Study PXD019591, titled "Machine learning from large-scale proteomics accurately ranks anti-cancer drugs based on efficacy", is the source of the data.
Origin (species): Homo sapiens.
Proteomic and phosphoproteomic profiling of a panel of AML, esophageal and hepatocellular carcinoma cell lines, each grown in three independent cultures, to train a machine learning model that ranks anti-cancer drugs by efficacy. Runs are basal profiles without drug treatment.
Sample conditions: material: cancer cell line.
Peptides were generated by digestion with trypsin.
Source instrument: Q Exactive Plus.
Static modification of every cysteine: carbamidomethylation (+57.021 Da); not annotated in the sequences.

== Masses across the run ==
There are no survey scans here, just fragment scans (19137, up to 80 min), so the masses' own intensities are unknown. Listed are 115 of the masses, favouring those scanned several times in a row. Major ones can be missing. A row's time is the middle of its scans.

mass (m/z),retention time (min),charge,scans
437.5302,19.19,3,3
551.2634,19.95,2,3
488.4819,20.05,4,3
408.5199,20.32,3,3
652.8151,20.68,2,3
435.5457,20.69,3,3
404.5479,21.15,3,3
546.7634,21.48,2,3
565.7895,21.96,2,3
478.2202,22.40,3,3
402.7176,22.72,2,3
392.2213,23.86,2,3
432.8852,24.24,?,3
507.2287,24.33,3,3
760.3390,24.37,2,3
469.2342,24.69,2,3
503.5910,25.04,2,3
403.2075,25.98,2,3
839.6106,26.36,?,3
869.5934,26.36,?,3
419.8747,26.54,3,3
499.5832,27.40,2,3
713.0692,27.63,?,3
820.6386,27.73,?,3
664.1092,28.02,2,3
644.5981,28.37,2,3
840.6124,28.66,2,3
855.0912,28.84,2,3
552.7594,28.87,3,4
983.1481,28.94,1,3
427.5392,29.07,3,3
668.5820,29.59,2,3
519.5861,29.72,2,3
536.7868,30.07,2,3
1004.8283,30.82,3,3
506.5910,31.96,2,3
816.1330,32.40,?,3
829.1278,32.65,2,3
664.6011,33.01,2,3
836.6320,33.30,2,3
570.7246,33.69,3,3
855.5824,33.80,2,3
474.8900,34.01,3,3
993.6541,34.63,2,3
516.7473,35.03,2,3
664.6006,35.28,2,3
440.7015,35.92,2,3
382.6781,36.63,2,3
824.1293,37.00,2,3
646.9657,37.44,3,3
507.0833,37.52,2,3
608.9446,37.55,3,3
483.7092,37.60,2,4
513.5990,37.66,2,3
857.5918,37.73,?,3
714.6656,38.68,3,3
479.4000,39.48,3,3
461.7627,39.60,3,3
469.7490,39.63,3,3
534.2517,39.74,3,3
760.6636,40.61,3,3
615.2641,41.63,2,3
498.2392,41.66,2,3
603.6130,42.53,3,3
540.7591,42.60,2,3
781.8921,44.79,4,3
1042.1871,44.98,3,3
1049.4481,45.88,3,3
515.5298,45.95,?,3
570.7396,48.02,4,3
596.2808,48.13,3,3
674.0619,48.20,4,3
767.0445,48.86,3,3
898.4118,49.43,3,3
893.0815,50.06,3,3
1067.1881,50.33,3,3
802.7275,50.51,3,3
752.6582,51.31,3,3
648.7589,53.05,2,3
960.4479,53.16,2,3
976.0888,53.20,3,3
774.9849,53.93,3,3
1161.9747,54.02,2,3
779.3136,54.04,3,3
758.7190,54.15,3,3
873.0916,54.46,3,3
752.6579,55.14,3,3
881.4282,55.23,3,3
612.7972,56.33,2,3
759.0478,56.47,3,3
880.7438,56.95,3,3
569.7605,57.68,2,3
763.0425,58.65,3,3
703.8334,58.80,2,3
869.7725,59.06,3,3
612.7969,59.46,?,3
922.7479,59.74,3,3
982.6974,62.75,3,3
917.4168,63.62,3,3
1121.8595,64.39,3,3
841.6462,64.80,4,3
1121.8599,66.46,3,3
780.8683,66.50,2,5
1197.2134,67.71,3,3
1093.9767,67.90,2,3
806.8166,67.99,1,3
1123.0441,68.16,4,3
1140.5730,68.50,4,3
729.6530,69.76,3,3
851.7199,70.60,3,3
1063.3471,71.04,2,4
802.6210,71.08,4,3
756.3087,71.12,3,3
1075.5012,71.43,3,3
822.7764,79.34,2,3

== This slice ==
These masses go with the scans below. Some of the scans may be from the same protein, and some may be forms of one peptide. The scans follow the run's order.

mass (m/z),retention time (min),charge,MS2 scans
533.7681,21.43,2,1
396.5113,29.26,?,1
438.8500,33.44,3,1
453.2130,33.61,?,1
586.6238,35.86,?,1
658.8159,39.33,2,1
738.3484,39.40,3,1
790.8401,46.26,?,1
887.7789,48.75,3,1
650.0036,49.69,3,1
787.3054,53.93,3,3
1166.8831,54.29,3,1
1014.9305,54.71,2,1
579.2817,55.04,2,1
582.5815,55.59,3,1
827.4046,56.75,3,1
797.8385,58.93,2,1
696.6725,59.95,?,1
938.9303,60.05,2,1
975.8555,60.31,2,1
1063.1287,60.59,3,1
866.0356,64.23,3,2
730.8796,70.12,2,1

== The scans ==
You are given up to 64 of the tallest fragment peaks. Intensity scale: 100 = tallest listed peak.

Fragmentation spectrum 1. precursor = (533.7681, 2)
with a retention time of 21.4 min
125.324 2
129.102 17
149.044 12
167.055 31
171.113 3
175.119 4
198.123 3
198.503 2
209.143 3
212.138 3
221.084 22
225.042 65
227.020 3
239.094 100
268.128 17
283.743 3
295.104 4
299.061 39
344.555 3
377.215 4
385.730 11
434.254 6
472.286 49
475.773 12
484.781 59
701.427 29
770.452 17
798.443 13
Top hit: TPS[+79.9663]TKPTVR [0.95]
Source protein: Protein MTSS 2 (MTSS2, Q765P7)
Assigned peaks: a2 (171.113), y1 (175.119), b3-H3PO4 (268.128), y7-H3PO4²⁺ (385.730), y8-H3PO4²⁺ (434.254), y4 (472.286), precursor-H3PO4²⁺ (484.781), y6 (701.427), y7-H3PO4 (770.452)

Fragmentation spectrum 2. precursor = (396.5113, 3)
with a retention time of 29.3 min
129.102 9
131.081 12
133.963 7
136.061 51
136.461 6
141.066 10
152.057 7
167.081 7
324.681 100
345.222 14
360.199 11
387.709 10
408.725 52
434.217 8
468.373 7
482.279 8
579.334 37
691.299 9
Top hit: ASDPAS[+79.9663]PHIGR [0.99]
Source protein: Supervillin (SVIL, O95425)
Assigned peaks: a2 (131.081), b2-H2O (141.066), y6-H3PO4²⁺ (324.681), y3 (345.222), y7-H3PO4²⁺ (360.199), y8-H3PO4²⁺ (408.725), y4 (482.279), y5 (579.334)

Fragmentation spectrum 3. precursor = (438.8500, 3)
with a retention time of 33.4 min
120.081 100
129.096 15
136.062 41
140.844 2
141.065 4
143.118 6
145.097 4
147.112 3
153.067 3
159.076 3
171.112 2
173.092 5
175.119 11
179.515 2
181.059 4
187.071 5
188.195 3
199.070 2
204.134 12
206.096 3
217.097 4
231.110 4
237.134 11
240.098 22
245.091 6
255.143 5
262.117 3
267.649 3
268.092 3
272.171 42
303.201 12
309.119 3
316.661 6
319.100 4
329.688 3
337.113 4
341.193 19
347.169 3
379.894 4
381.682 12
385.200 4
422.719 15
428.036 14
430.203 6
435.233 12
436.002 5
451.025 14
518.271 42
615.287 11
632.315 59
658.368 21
Top hit: ES[+79.9663]SSGEAFHVGK [0.30]; else ESS[+79.9663]SGEAFHVGK [0.30]; else ESSS[+79.9663]GEAFHVGK [0.10]
Same sequence; the site is what is uncertain.
Source protein: Alpha-2-HS-glycoprotein (AHSG, P12763, Bos taurus), a common contaminant, if the peptide is right
Assigned peaks for the first candidate: immonium F (120.081), y1 (147.112), b2-H3PO4 (199.070), y2 (204.134), y3 (303.201), y6²⁺ (329.688), y7-H2O²⁺ (385.200), y8²⁺ (422.719), y6 (658.368)

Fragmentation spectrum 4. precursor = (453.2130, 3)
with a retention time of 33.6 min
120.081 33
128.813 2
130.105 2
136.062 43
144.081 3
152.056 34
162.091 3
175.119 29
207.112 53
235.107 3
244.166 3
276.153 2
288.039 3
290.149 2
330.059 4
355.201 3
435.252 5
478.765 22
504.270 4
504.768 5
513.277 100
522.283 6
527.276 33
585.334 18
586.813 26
Top hit: SFS[+79.9663]SQRPVVDR [0.95]
Source protein: Protein PRRC2B (PRRC2B, Q5JSZ5)
Assigned peaks: immonium F (120.081), y1 (175.119), a2 (207.112), b2 (235.107), y2 (290.149), y7²⁺ (435.252), y8²⁺ (478.765), y9-H3PO4²⁺ (513.277), y5 (585.334), y10-H3PO4²⁺ (586.813)

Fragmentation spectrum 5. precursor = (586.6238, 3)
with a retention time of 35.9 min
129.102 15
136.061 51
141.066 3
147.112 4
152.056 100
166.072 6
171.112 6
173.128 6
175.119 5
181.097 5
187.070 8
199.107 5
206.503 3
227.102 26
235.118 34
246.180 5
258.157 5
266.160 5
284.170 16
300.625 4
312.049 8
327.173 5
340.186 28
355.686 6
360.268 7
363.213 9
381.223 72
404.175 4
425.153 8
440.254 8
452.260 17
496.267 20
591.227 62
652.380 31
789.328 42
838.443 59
Top hit: TRS[+79.9663]PSPTLGESLAPHK [0.90]; else TRSPS[+79.9663]PTLGESLAPHK [0.05]
Same sequence; the site is what is uncertain.
Source protein: Pleckstrin homology-like domain family B member 1 (PHLDB1, Q86UU1)
Assigned peaks for the first candidate: y1-H2O (129.102), y1 (147.112), int. LG (171.112), int. PT-H2O (181.097), int. GE (187.070), int. PT (199.107), int. PH (235.118), b2 (258.157), y2-H2O (266.160), y2 (284.170), b3-H3PO4 (327.173), y3-H2O (363.213), y3 (381.223), b7²⁺ (404.175), b3 (425.153), y4 (452.260), b5-H2O (591.227), y6 (652.380), b7-H2O (789.328), y8 (838.443)

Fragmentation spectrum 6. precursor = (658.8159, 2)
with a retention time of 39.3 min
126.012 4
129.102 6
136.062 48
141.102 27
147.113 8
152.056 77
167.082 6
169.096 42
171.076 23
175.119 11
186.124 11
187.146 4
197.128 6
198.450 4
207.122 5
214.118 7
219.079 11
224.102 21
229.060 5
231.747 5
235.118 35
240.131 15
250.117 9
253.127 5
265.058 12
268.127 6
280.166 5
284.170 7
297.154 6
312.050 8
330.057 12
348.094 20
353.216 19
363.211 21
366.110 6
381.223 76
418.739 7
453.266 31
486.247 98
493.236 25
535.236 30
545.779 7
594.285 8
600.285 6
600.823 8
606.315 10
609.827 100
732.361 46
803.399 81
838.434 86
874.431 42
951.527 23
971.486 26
Relative to scan 5, the neutral mass is about 441.23 Da lighter. Recurring here: that scan's y1, y2, y3 and y8.
Top hit: S[+79.9663]PTLGESLAPHK [0.99]
Source protein: Pleckstrin homology-like domain family B member 1 (PHLDB1, Q86UU1)
Assigned peaks: y1-H2O (129.102), y1 (147.113), b2-H3PO4 (167.082), b2 (265.058), b3-H3PO4 (268.127), y2 (284.170), b3-H2O (348.094), y3-H2O (363.211), b3 (366.110), y3 (381.223), precursor-H3PO4²⁺ (609.827), y8 (838.434), y9 (951.527)

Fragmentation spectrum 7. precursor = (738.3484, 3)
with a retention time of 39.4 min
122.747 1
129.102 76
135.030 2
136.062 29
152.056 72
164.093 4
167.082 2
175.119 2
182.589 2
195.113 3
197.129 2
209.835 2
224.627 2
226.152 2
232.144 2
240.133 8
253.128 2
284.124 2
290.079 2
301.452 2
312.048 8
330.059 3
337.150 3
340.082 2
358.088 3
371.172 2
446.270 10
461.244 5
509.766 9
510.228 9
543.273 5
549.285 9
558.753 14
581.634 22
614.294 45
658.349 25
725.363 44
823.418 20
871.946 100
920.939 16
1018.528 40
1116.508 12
Top hit: DEKPPLCEKPPPS[+79.9663]PDITGR [0.90]
Source protein: Centrosomal protein of 89 kDa (CEP89, Q96ST8)
Assigned peaks: y1 (175.119), int. PP (195.113), int. KP (226.152), y2 (232.144), int. CE (290.079), int. PLC (371.172), y4 (446.270), y9-H3PO4²⁺ (461.244), y10-H3PO4²⁺ (509.766), y9²⁺ (510.228), y10²⁺ (558.753), y11-NH3²⁺ (614.294), y6 (658.349), int. PPLCEK (725.363), y15-H3PO4²⁺ (823.418), y16-H3PO4²⁺ (871.946), y16²⁺ (920.939), y10-H3PO4 (1018.528), y10 (1116.508)

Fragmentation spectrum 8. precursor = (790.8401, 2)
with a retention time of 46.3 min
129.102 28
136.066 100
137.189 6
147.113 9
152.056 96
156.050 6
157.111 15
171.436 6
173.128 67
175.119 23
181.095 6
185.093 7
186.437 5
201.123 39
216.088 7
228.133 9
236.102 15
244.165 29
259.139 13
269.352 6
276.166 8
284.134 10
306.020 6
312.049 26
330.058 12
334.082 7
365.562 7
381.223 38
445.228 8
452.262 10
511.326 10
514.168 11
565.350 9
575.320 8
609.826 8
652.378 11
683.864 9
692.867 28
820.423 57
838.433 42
Compared with scan 5, the neutral mass is about 177.18 Da lighter. The peaks in common include that scan's y1, y3, y4, y6 and y8.
Top hit: S[+79.9663]PS[+79.9663]PTLGESLAPHK [0.98]
Source protein: Pleckstrin homology-like domain family B member 1 (PHLDB1, Q86UU1)
Assigned peaks: y1-H2O (129.102), y1 (147.113), b3-H3PO4 (334.082), y3 (381.223), y4 (452.262), y5 (565.350), y11²⁺ (575.320), y12-H3PO4²⁺ (609.826), y6 (652.378), y8-H2O (820.423), y8 (838.433)

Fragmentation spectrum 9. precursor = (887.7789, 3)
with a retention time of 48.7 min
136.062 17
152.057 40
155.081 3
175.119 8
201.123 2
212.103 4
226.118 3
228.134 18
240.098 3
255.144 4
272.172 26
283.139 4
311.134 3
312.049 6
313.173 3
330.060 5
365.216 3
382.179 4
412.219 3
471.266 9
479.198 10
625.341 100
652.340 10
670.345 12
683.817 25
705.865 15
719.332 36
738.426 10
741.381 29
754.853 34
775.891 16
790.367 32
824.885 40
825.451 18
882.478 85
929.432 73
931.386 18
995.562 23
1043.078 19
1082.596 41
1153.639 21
Top hit: GSQHS[+79.9663]PTRPPVAAAAASLGSLPGPGAAR [0.80]; else GS[+79.9663]QHSPTRPPVAAAAASLGSLPGPGAAR [0.10]
Same sequence; the site is what is uncertain.
Source protein: Glucocorticoid-induced transcript 1 protein (GLCCI1, Q86VQ1)
Assigned peaks for the first candidate: int. PG (155.081), y1 (175.119), int. SL (201.123), int. GPG (212.103), int. PGA (226.118), int. GPGA (283.139), y7²⁺ (313.173), int. PPVA (365.216), y5 (471.266), b5-H3PO4 (479.198), y7 (625.341), b14-H3PO4²⁺ (670.345), b13²⁺ (683.817), b15-H3PO4²⁺ (705.865), b14²⁺ (719.332), y8 (738.426), b16-H3PO4²⁺ (741.381), b15²⁺ (754.853), b16²⁺ (790.367), b17-H2O²⁺ (824.885), y9 (825.451), y10 (882.478), b8 (931.386), y11 (995.562), y23²⁺ (1043.078), y12 (1082.596), y13 (1153.639)

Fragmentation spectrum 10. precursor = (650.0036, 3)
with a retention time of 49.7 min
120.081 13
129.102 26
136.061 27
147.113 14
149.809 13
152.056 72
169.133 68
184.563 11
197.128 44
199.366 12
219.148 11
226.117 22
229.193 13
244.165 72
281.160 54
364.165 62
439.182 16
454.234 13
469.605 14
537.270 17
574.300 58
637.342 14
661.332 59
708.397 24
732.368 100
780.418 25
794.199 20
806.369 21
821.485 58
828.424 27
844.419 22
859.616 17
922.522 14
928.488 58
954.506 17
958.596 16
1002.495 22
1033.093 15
Top hit: KGLAS[+79.9663]PTAITPVASPICGK [0.85]
Source protein: Supervillin (SVIL, O95425)
Assigned peaks: y1-H2O (129.102), y1 (147.113), int. PV-CO (169.133), int. PV (197.128), y3 (364.165), y5 (574.300), y6 (661.332), b8-H3PO4 (708.397), y7 (732.368), b9-H3PO4 (821.485), y9 (928.488), b10-H2O (1002.495)

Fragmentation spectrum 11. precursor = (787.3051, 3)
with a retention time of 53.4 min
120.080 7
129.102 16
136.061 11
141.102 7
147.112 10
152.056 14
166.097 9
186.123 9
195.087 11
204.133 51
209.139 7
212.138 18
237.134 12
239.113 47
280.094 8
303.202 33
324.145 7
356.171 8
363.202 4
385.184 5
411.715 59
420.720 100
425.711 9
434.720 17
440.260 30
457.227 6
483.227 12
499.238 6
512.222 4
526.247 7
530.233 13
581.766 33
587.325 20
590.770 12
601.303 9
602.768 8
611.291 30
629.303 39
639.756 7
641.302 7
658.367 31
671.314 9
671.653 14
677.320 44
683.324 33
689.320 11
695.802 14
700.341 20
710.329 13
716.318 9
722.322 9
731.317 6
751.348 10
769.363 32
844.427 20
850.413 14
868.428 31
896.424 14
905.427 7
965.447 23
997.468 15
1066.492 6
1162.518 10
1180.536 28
Top hit: HTFSGVAS[+79.9663]VESS[+79.9663]S[+79.9663]GEAFHVGK [0.50]; else HTFSGVAS[+79.9663]VES[+79.9663]SS[+79.9663]GEAFHVGK [0.40]; else HTFSGVAS[+79.9663]VES[+79.9663]S[+79.9663]SGEAFHVGK [0.05]
Same sequence; the site is what is uncertain.
Source protein: Alpha-2-HS-glycoprotein (AHSG, P12763, Bos taurus), a common contaminant
Assigned peaks for the first candidate: immonium F (120.080), y1-H2O (129.102), y1 (147.112), y2-H2O (186.123), y2 (204.133), int. HV-CO (209.139), int. HV (237.134), b2 (239.113), y3 (303.202), int. AFH (356.171), b8-H3PO4²⁺ (385.184), b9-H3PO4²⁺ (434.720), y4 (440.260), y9-H3PO4²⁺ (457.227), b10-H3PO4²⁺ (499.238), b5-H2O (512.222), b5 (530.233), y5 (587.325), a6 (601.303), b6-H2O (611.291), b6 (629.303), y6 (658.367), b7 (700.341), b8-H3PO4 (769.363), y8 (844.427), b9-H3PO4 (868.428), b10-H3PO4 (997.468)

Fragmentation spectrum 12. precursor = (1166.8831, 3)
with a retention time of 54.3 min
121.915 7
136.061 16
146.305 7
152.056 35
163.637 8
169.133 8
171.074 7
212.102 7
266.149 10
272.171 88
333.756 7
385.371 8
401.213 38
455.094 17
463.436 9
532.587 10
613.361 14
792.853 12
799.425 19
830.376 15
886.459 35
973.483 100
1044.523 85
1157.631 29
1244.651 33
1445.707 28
Top hit: S[+79.9663]SSEPAVHAPGTPGNPVSLSTNSSLASSGELVEPR [0.30]; else SSS[+79.9663]EPAVHAPGTPGNPVSLSTNSSLASSGELVEPR [0.20]; else SSSEPAVHAPGT[+79.9663]PGNPVSLSTNSSLASSGELVEPR [0.20]; else SS[+79.9663]SEPAVHAPGTPGNPVSLSTNSSLASSGELVEPR [0.15]
Same sequence; the site is what is uncertain.
Source protein: MICAL-like protein 1 (MICALL1, Q8N3F8), if the peptide is right
Assigned peaks for the first candidate: int. NP (212.102), y2 (272.171), y3 (401.213), y5 (613.361), y7 (799.425), y8 (886.459), y9 (973.483), y10 (1044.523), y11 (1157.631), y12 (1244.651), y14 (1445.707)

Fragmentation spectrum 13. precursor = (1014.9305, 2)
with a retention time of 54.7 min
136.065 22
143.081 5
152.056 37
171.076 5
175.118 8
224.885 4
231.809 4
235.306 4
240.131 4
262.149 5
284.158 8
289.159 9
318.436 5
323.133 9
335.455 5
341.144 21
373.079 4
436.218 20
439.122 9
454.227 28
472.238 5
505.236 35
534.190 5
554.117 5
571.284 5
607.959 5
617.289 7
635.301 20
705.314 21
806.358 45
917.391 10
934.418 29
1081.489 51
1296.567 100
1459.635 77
Top hit: S[+79.9663]TSTLYSQFQTAESENR [0.45]; else ST[+79.9663]STLYSQFQTAESENR [0.35]; else STS[+79.9663]TLYSQFQTAESENR [0.10]; else STST[+79.9663]LYSQFQTAESENR [0.05]
Same sequence; the site is what is uncertain.
Source protein: Myotubularin-related protein 5 (SBF1, O95248)
Assigned peaks for the first candidate: b2-H3PO4 (171.076), y1 (175.118), y2 (289.159), b4-H2O (439.122), b5-H3PO4 (472.238), y4 (505.236), b6-H3PO4 (635.301), y6 (705.314), y7 (806.358), y8-NH3 (917.391), y8 (934.418), y9 (1081.489), y11 (1296.567), y12 (1459.635)

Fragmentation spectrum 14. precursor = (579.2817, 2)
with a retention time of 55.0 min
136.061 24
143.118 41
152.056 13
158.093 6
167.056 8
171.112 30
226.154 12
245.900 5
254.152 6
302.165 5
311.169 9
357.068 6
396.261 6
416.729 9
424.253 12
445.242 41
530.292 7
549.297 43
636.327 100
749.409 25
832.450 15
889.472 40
Top hit: GLGT[+79.9663]LSSSLSR [0.99]
Source protein: Myotubularin-related protein 5 (SBF1, O95248)
Assigned peaks: a2 (143.118), y1-NH3 (158.093), b2 (171.112), b4-H3PO4 (311.169), y8-H3PO4²⁺ (416.729), b5-H3PO4 (424.253), y4-NH3 (445.242), precursor-H3PO4²⁺ (530.292), y5 (549.297), y6 (636.327), y7 (749.409), y8-H3PO4 (832.450), y9-H3PO4 (889.472)

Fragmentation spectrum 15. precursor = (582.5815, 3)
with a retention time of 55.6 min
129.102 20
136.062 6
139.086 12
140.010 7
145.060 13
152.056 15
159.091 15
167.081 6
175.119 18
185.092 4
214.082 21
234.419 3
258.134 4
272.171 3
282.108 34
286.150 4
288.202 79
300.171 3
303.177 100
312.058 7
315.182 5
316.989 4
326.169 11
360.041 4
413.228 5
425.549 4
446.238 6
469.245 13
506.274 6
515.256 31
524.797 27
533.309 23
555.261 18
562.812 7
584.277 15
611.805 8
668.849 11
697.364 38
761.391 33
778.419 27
Top hit: unassigned

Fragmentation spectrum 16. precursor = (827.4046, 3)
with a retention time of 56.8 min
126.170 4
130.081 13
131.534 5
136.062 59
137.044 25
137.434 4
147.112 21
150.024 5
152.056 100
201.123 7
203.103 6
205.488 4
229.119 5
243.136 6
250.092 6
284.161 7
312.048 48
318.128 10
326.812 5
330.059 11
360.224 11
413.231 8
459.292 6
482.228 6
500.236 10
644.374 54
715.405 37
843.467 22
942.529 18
Top hit: TTDLSIQS[+79.9663]PSADLEVQAGQVNVK [0.60]; else TTDLS[+79.9663]IQSPSADLEVQAGQVNVK [0.20]; else TTDLSIQSPS[+79.9663]ADLEVQAGQVNVK [0.10]
Same sequence; the site is what is uncertain.
Source protein: Protein AHNAK2 (AHNAK2, Q8IVF2)
Assigned peaks for the first candidate: y1 (147.112), b2 (203.103), b3 (318.128), y3 (360.224), y4 (459.292), b5-H2O (500.236), y6 (644.374), y7 (715.405), y8 (843.467), y9 (942.529)

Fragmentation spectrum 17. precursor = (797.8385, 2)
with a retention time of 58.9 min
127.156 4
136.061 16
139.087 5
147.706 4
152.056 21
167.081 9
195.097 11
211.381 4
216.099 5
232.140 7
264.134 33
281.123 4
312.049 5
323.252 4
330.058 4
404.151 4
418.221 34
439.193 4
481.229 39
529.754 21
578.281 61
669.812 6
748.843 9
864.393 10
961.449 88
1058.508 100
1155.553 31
Top hit: GTNS[+79.9663]PPPPFSDWGR [0.95]
Source protein: F-box only protein 4 (FBXO4, Q9UKT5)
Assigned peaks: int. TN (216.099), y2 (232.140), y3 (418.221), b5-H3PO4 (439.193), y8²⁺ (481.229), y9²⁺ (529.754), y10²⁺ (578.281), y12-H3PO4²⁺ (669.812), precursor-H3PO4²⁺ (748.843), y7 (864.393), y8 (961.449), y9 (1058.508), y10 (1155.553)

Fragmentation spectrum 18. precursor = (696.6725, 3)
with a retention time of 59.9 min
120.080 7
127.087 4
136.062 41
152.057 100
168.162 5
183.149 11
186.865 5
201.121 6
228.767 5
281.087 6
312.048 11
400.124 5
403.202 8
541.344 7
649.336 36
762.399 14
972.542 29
Top hit: SLSQPT[+79.9663]PPPMPILSQSEAK [0.30]; else SLS[+79.9663]QPTPPPMPILSQSEAK [0.15]; else S[+79.9663]LSQPTPPPMPILSQSEAK [0.10]
Same sequence; the site is what is uncertain.
Source protein: Microtubule-actin cross-linking factor 1, isoforms 1/2/3/4/5 (MACF1, Q9UPN3), if the peptide is right
Assigned peaks for the first candidate: b2 (201.121), y12²⁺ (649.336), y7 (762.399), y9 (972.542)

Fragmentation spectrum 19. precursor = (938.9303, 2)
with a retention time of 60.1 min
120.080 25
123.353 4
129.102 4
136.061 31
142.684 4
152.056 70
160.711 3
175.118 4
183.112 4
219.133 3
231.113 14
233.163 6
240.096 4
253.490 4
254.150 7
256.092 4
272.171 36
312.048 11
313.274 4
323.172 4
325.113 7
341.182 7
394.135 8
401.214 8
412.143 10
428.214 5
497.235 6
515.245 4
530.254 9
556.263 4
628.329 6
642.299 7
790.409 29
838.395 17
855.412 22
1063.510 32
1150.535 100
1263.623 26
Top hit: LS[+79.9663]ASSSISSADLFEEPR with an M+1 precursor [0.40]; else LSAS[+79.9663]SSISSADLFEEPR with an M+1 precursor [0.30]; else LSASS[+79.9663]SISSADLFEEPR with an M+1 precursor [0.10]; else LSASSS[+79.9663]ISSADLFEEPR with an M+1 precursor [0.10]
Same sequence; the site is what is uncertain.
Source protein: ADP-ribosylation factor GTPase-activating protein 3 (ARFGAP3, Q9NP61)
Assigned peaks for the first candidate: immonium F (120.080), y1 (175.118), b2-H3PO4 (183.112), b3-H3PO4 (254.150), y2 (272.171), b4-H3PO4 (341.182), y3 (401.214), b5-H3PO4 (428.214), b6-H3PO4 (515.245), y4 (530.254), b7-H3PO4 (628.329), y6 (790.409), y9 (1063.510), y10 (1150.535), y11 (1263.623)

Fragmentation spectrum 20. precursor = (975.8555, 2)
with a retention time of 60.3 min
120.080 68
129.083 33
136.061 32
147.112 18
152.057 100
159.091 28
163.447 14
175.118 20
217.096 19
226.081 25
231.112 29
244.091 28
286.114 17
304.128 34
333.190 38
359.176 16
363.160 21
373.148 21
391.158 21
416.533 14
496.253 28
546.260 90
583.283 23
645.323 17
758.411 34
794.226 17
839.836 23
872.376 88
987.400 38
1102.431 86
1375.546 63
Top hit: SSS[+79.9663]FSSWDDSSDSYWK [0.60]; else SSSFS[+79.9663]SWDDSSDSYWK [0.20]; else SS[+79.9663]SFSSWDDSSDSYWK [0.10]; else S[+79.9663]SSFSSWDDSSDSYWK [0.05]
Same sequence; the site is what is uncertain.
Source protein: ADP-ribosylation factor GTPase-activating protein 3 (ARFGAP3, Q9NP61)
Assigned peaks for the first candidate: immonium F (120.080), y1 (147.112), immonium W (159.091), b3-H3PO4 (244.091), y2 (333.190), b4-H3PO4 (391.158), y3 (496.253), y4 (583.283), y14-H3PO4²⁺ (839.836), y7 (872.376), y8 (987.400), y9 (1102.431), y11 (1375.546)

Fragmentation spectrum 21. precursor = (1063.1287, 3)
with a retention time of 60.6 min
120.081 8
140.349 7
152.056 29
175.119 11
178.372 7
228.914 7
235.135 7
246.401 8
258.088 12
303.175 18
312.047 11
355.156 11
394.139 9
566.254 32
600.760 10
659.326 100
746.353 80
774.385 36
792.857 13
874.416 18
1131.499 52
Top hit: GSFSGRLS[+79.9663]PAYSLGSLTGAS[+79.9663]PCQSPCVQR [0.35]; else GSFS[+79.9663]GRLSPAYSLGSLTGAS[+79.9663]PCQSPCVQR [0.15]; else GS[+79.9663]FSGRLSPAYSLGSLTGAS[+79.9663]PCQSPCVQR [0.15]
Same sequence; the site is what is uncertain.
Source protein: Pleckstrin homology-like domain family B member 1 (PHLDB1, Q86UU1), if the peptide is right
Assigned peaks for the first candidate: immonium F (120.081), y1 (175.119), int. PC (258.088), y2 (303.175), y9²⁺ (566.254), y10-H3PO4²⁺ (600.760), y5 (659.326), y6 (746.353), b8-H3PO4 (774.385), y7 (874.416), y9 (1131.499)

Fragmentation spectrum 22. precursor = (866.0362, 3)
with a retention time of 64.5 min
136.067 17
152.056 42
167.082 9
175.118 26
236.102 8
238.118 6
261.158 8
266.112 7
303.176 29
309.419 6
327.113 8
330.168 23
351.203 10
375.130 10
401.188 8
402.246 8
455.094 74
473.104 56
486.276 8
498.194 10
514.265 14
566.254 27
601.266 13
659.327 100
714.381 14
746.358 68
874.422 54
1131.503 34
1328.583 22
Top hit: LS[+79.9663]PAYSLGSLTGAS[+79.9663]PCQSPCVQR [0.90]
Source protein: Pleckstrin homology-like domain family B member 1 (PHLDB1, Q86UU1)
Assigned peaks: y1 (175.118), y2 (303.176), y5²⁺ (330.168), b4-H3PO4 (351.203), y3 (402.246), b5-H3PO4 (514.265), y9²⁺ (566.254), y5 (659.327), b7-H3PO4 (714.381), y6 (746.358), y7 (874.422), y9 (1131.503), y12-H3PO4 (1328.583)

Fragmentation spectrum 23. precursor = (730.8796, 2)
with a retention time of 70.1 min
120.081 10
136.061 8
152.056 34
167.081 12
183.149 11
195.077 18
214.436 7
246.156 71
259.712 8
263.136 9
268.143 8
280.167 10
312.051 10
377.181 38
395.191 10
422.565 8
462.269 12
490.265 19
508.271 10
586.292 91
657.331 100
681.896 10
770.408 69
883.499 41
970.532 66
Top hit: LS[+79.9663]PLSLLAGPADAR [0.99]
Source protein: CREB-regulated transcription coactivator 2 (CRTC2, Q53ET0)
Assigned peaks: y2 (246.156), b3-H3PO4 (280.167), y6 (586.292), y7 (657.331), precursor-H3PO4²⁺ (681.896), y8 (770.408), y9 (883.499), y10 (970.532)

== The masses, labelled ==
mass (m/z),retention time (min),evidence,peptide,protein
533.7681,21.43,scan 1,TPS[+79.9663]TKPTVR,MTSS2
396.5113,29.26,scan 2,ASDPAS[+79.9663]PHIGR,SVIL
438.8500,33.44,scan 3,ES[+79.9663]SSGEAFHVGK (only a guess),"AHSG of Bos taurus, a contaminant, if the peptide is right"
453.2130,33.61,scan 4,SFS[+79.9663]SQRPVVDR,PRRC2B
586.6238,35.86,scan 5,TRS[+79.9663]PSPTLGESLAPHK (site uncertain),PHLDB1
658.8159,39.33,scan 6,S[+79.9663]PTLGESLAPHK,PHLDB1
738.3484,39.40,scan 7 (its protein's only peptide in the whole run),DEKPPLCEKPPPS[+79.9663]PDITGR,CEP89 (rests on one peptide)
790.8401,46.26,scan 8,S[+79.9663]PS[+79.9663]PTLGESLAPHK,PHLDB1
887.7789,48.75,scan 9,GSQHS[+79.9663]PTRPPVAAAAASLGSLPGPGAAR (site uncertain),GLCCI1
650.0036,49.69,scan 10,KGLAS[+79.9663]PTAITPVASPICGK,SVIL
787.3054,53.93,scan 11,HTFSGVAS[+79.9663]VESS[+79.9663]S[+79.9663]GEAFHVGK (site uncertain),"AHSG of Bos taurus, a contaminant"
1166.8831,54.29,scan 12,S[+79.9663]SSEPAVHAPGTPGNPVSLSTNSSLASSGELVEPR (only a guess),"MICALL1, if the peptide is right"
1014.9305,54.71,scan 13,S[+79.9663]TSTLYSQFQTAESENR (site uncertain),SBF1
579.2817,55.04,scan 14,GLGT[+79.9663]LSSSLSR,SBF1
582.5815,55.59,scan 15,not assigned,-
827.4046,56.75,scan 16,TTDLSIQS[+79.9663]PSADLEVQAGQVNVK (site uncertain),AHNAK2
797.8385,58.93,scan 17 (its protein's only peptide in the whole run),GTNS[+79.9663]PPPPFSDWGR,FBXO4 (rests on one peptide)
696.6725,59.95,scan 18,SLSQPT[+79.9663]PPPMPILSQSEAK (only a guess),"MACF1, if the peptide is right"
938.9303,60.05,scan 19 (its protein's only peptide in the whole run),LS[+79.9663]ASSSISSADLFEEPR with an M+1 precursor (site uncertain),ARFGAP3 (rests on one peptide)
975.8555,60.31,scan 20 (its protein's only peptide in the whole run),SSS[+79.9663]FSSWDDSSDSYWK (site uncertain),ARFGAP3 (rests on one peptide)
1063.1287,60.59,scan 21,GSFSGRLS[+79.9663]PAYSLGSLTGAS[+79.9663]PCQSPCVQR (only a guess),"PHLDB1, if the peptide is right"
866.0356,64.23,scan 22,LS[+79.9663]PAYSLGSLTGAS[+79.9663]PCQSPCVQR,PHLDB1
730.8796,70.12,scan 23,LS[+79.9663]PLSLLAGPADAR,CRTC2

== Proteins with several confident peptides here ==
- Scans 2 and 10: 2 peptides of Supervillin (SVIL, O95425). These scans cover residues 45-55 and 1221-1239 of its 2214 residues.
- Scans 5, 6, 8 and 22: 4 peptides of Pleckstrin homology-like domain family B member 1 (PHLDB1, Q86UU1). These scans cover residues 516-531 and 538-560 of its 1377 residues. Scan 21 may belong here too.
- Scans 13 and 14: 2 peptides of Myotubularin-related protein 5 (SBF1, O95248). These scans cover residues 1135-1145 and 1747-1763 of its 1868 residues.
- Scans 19 and 20: 2 peptides of ADP-ribosylation factor GTPase-activating protein 3 (ARFGAP3, Q9NP61). These scans cover residues 365-380 and 450-466 of its 516 residues.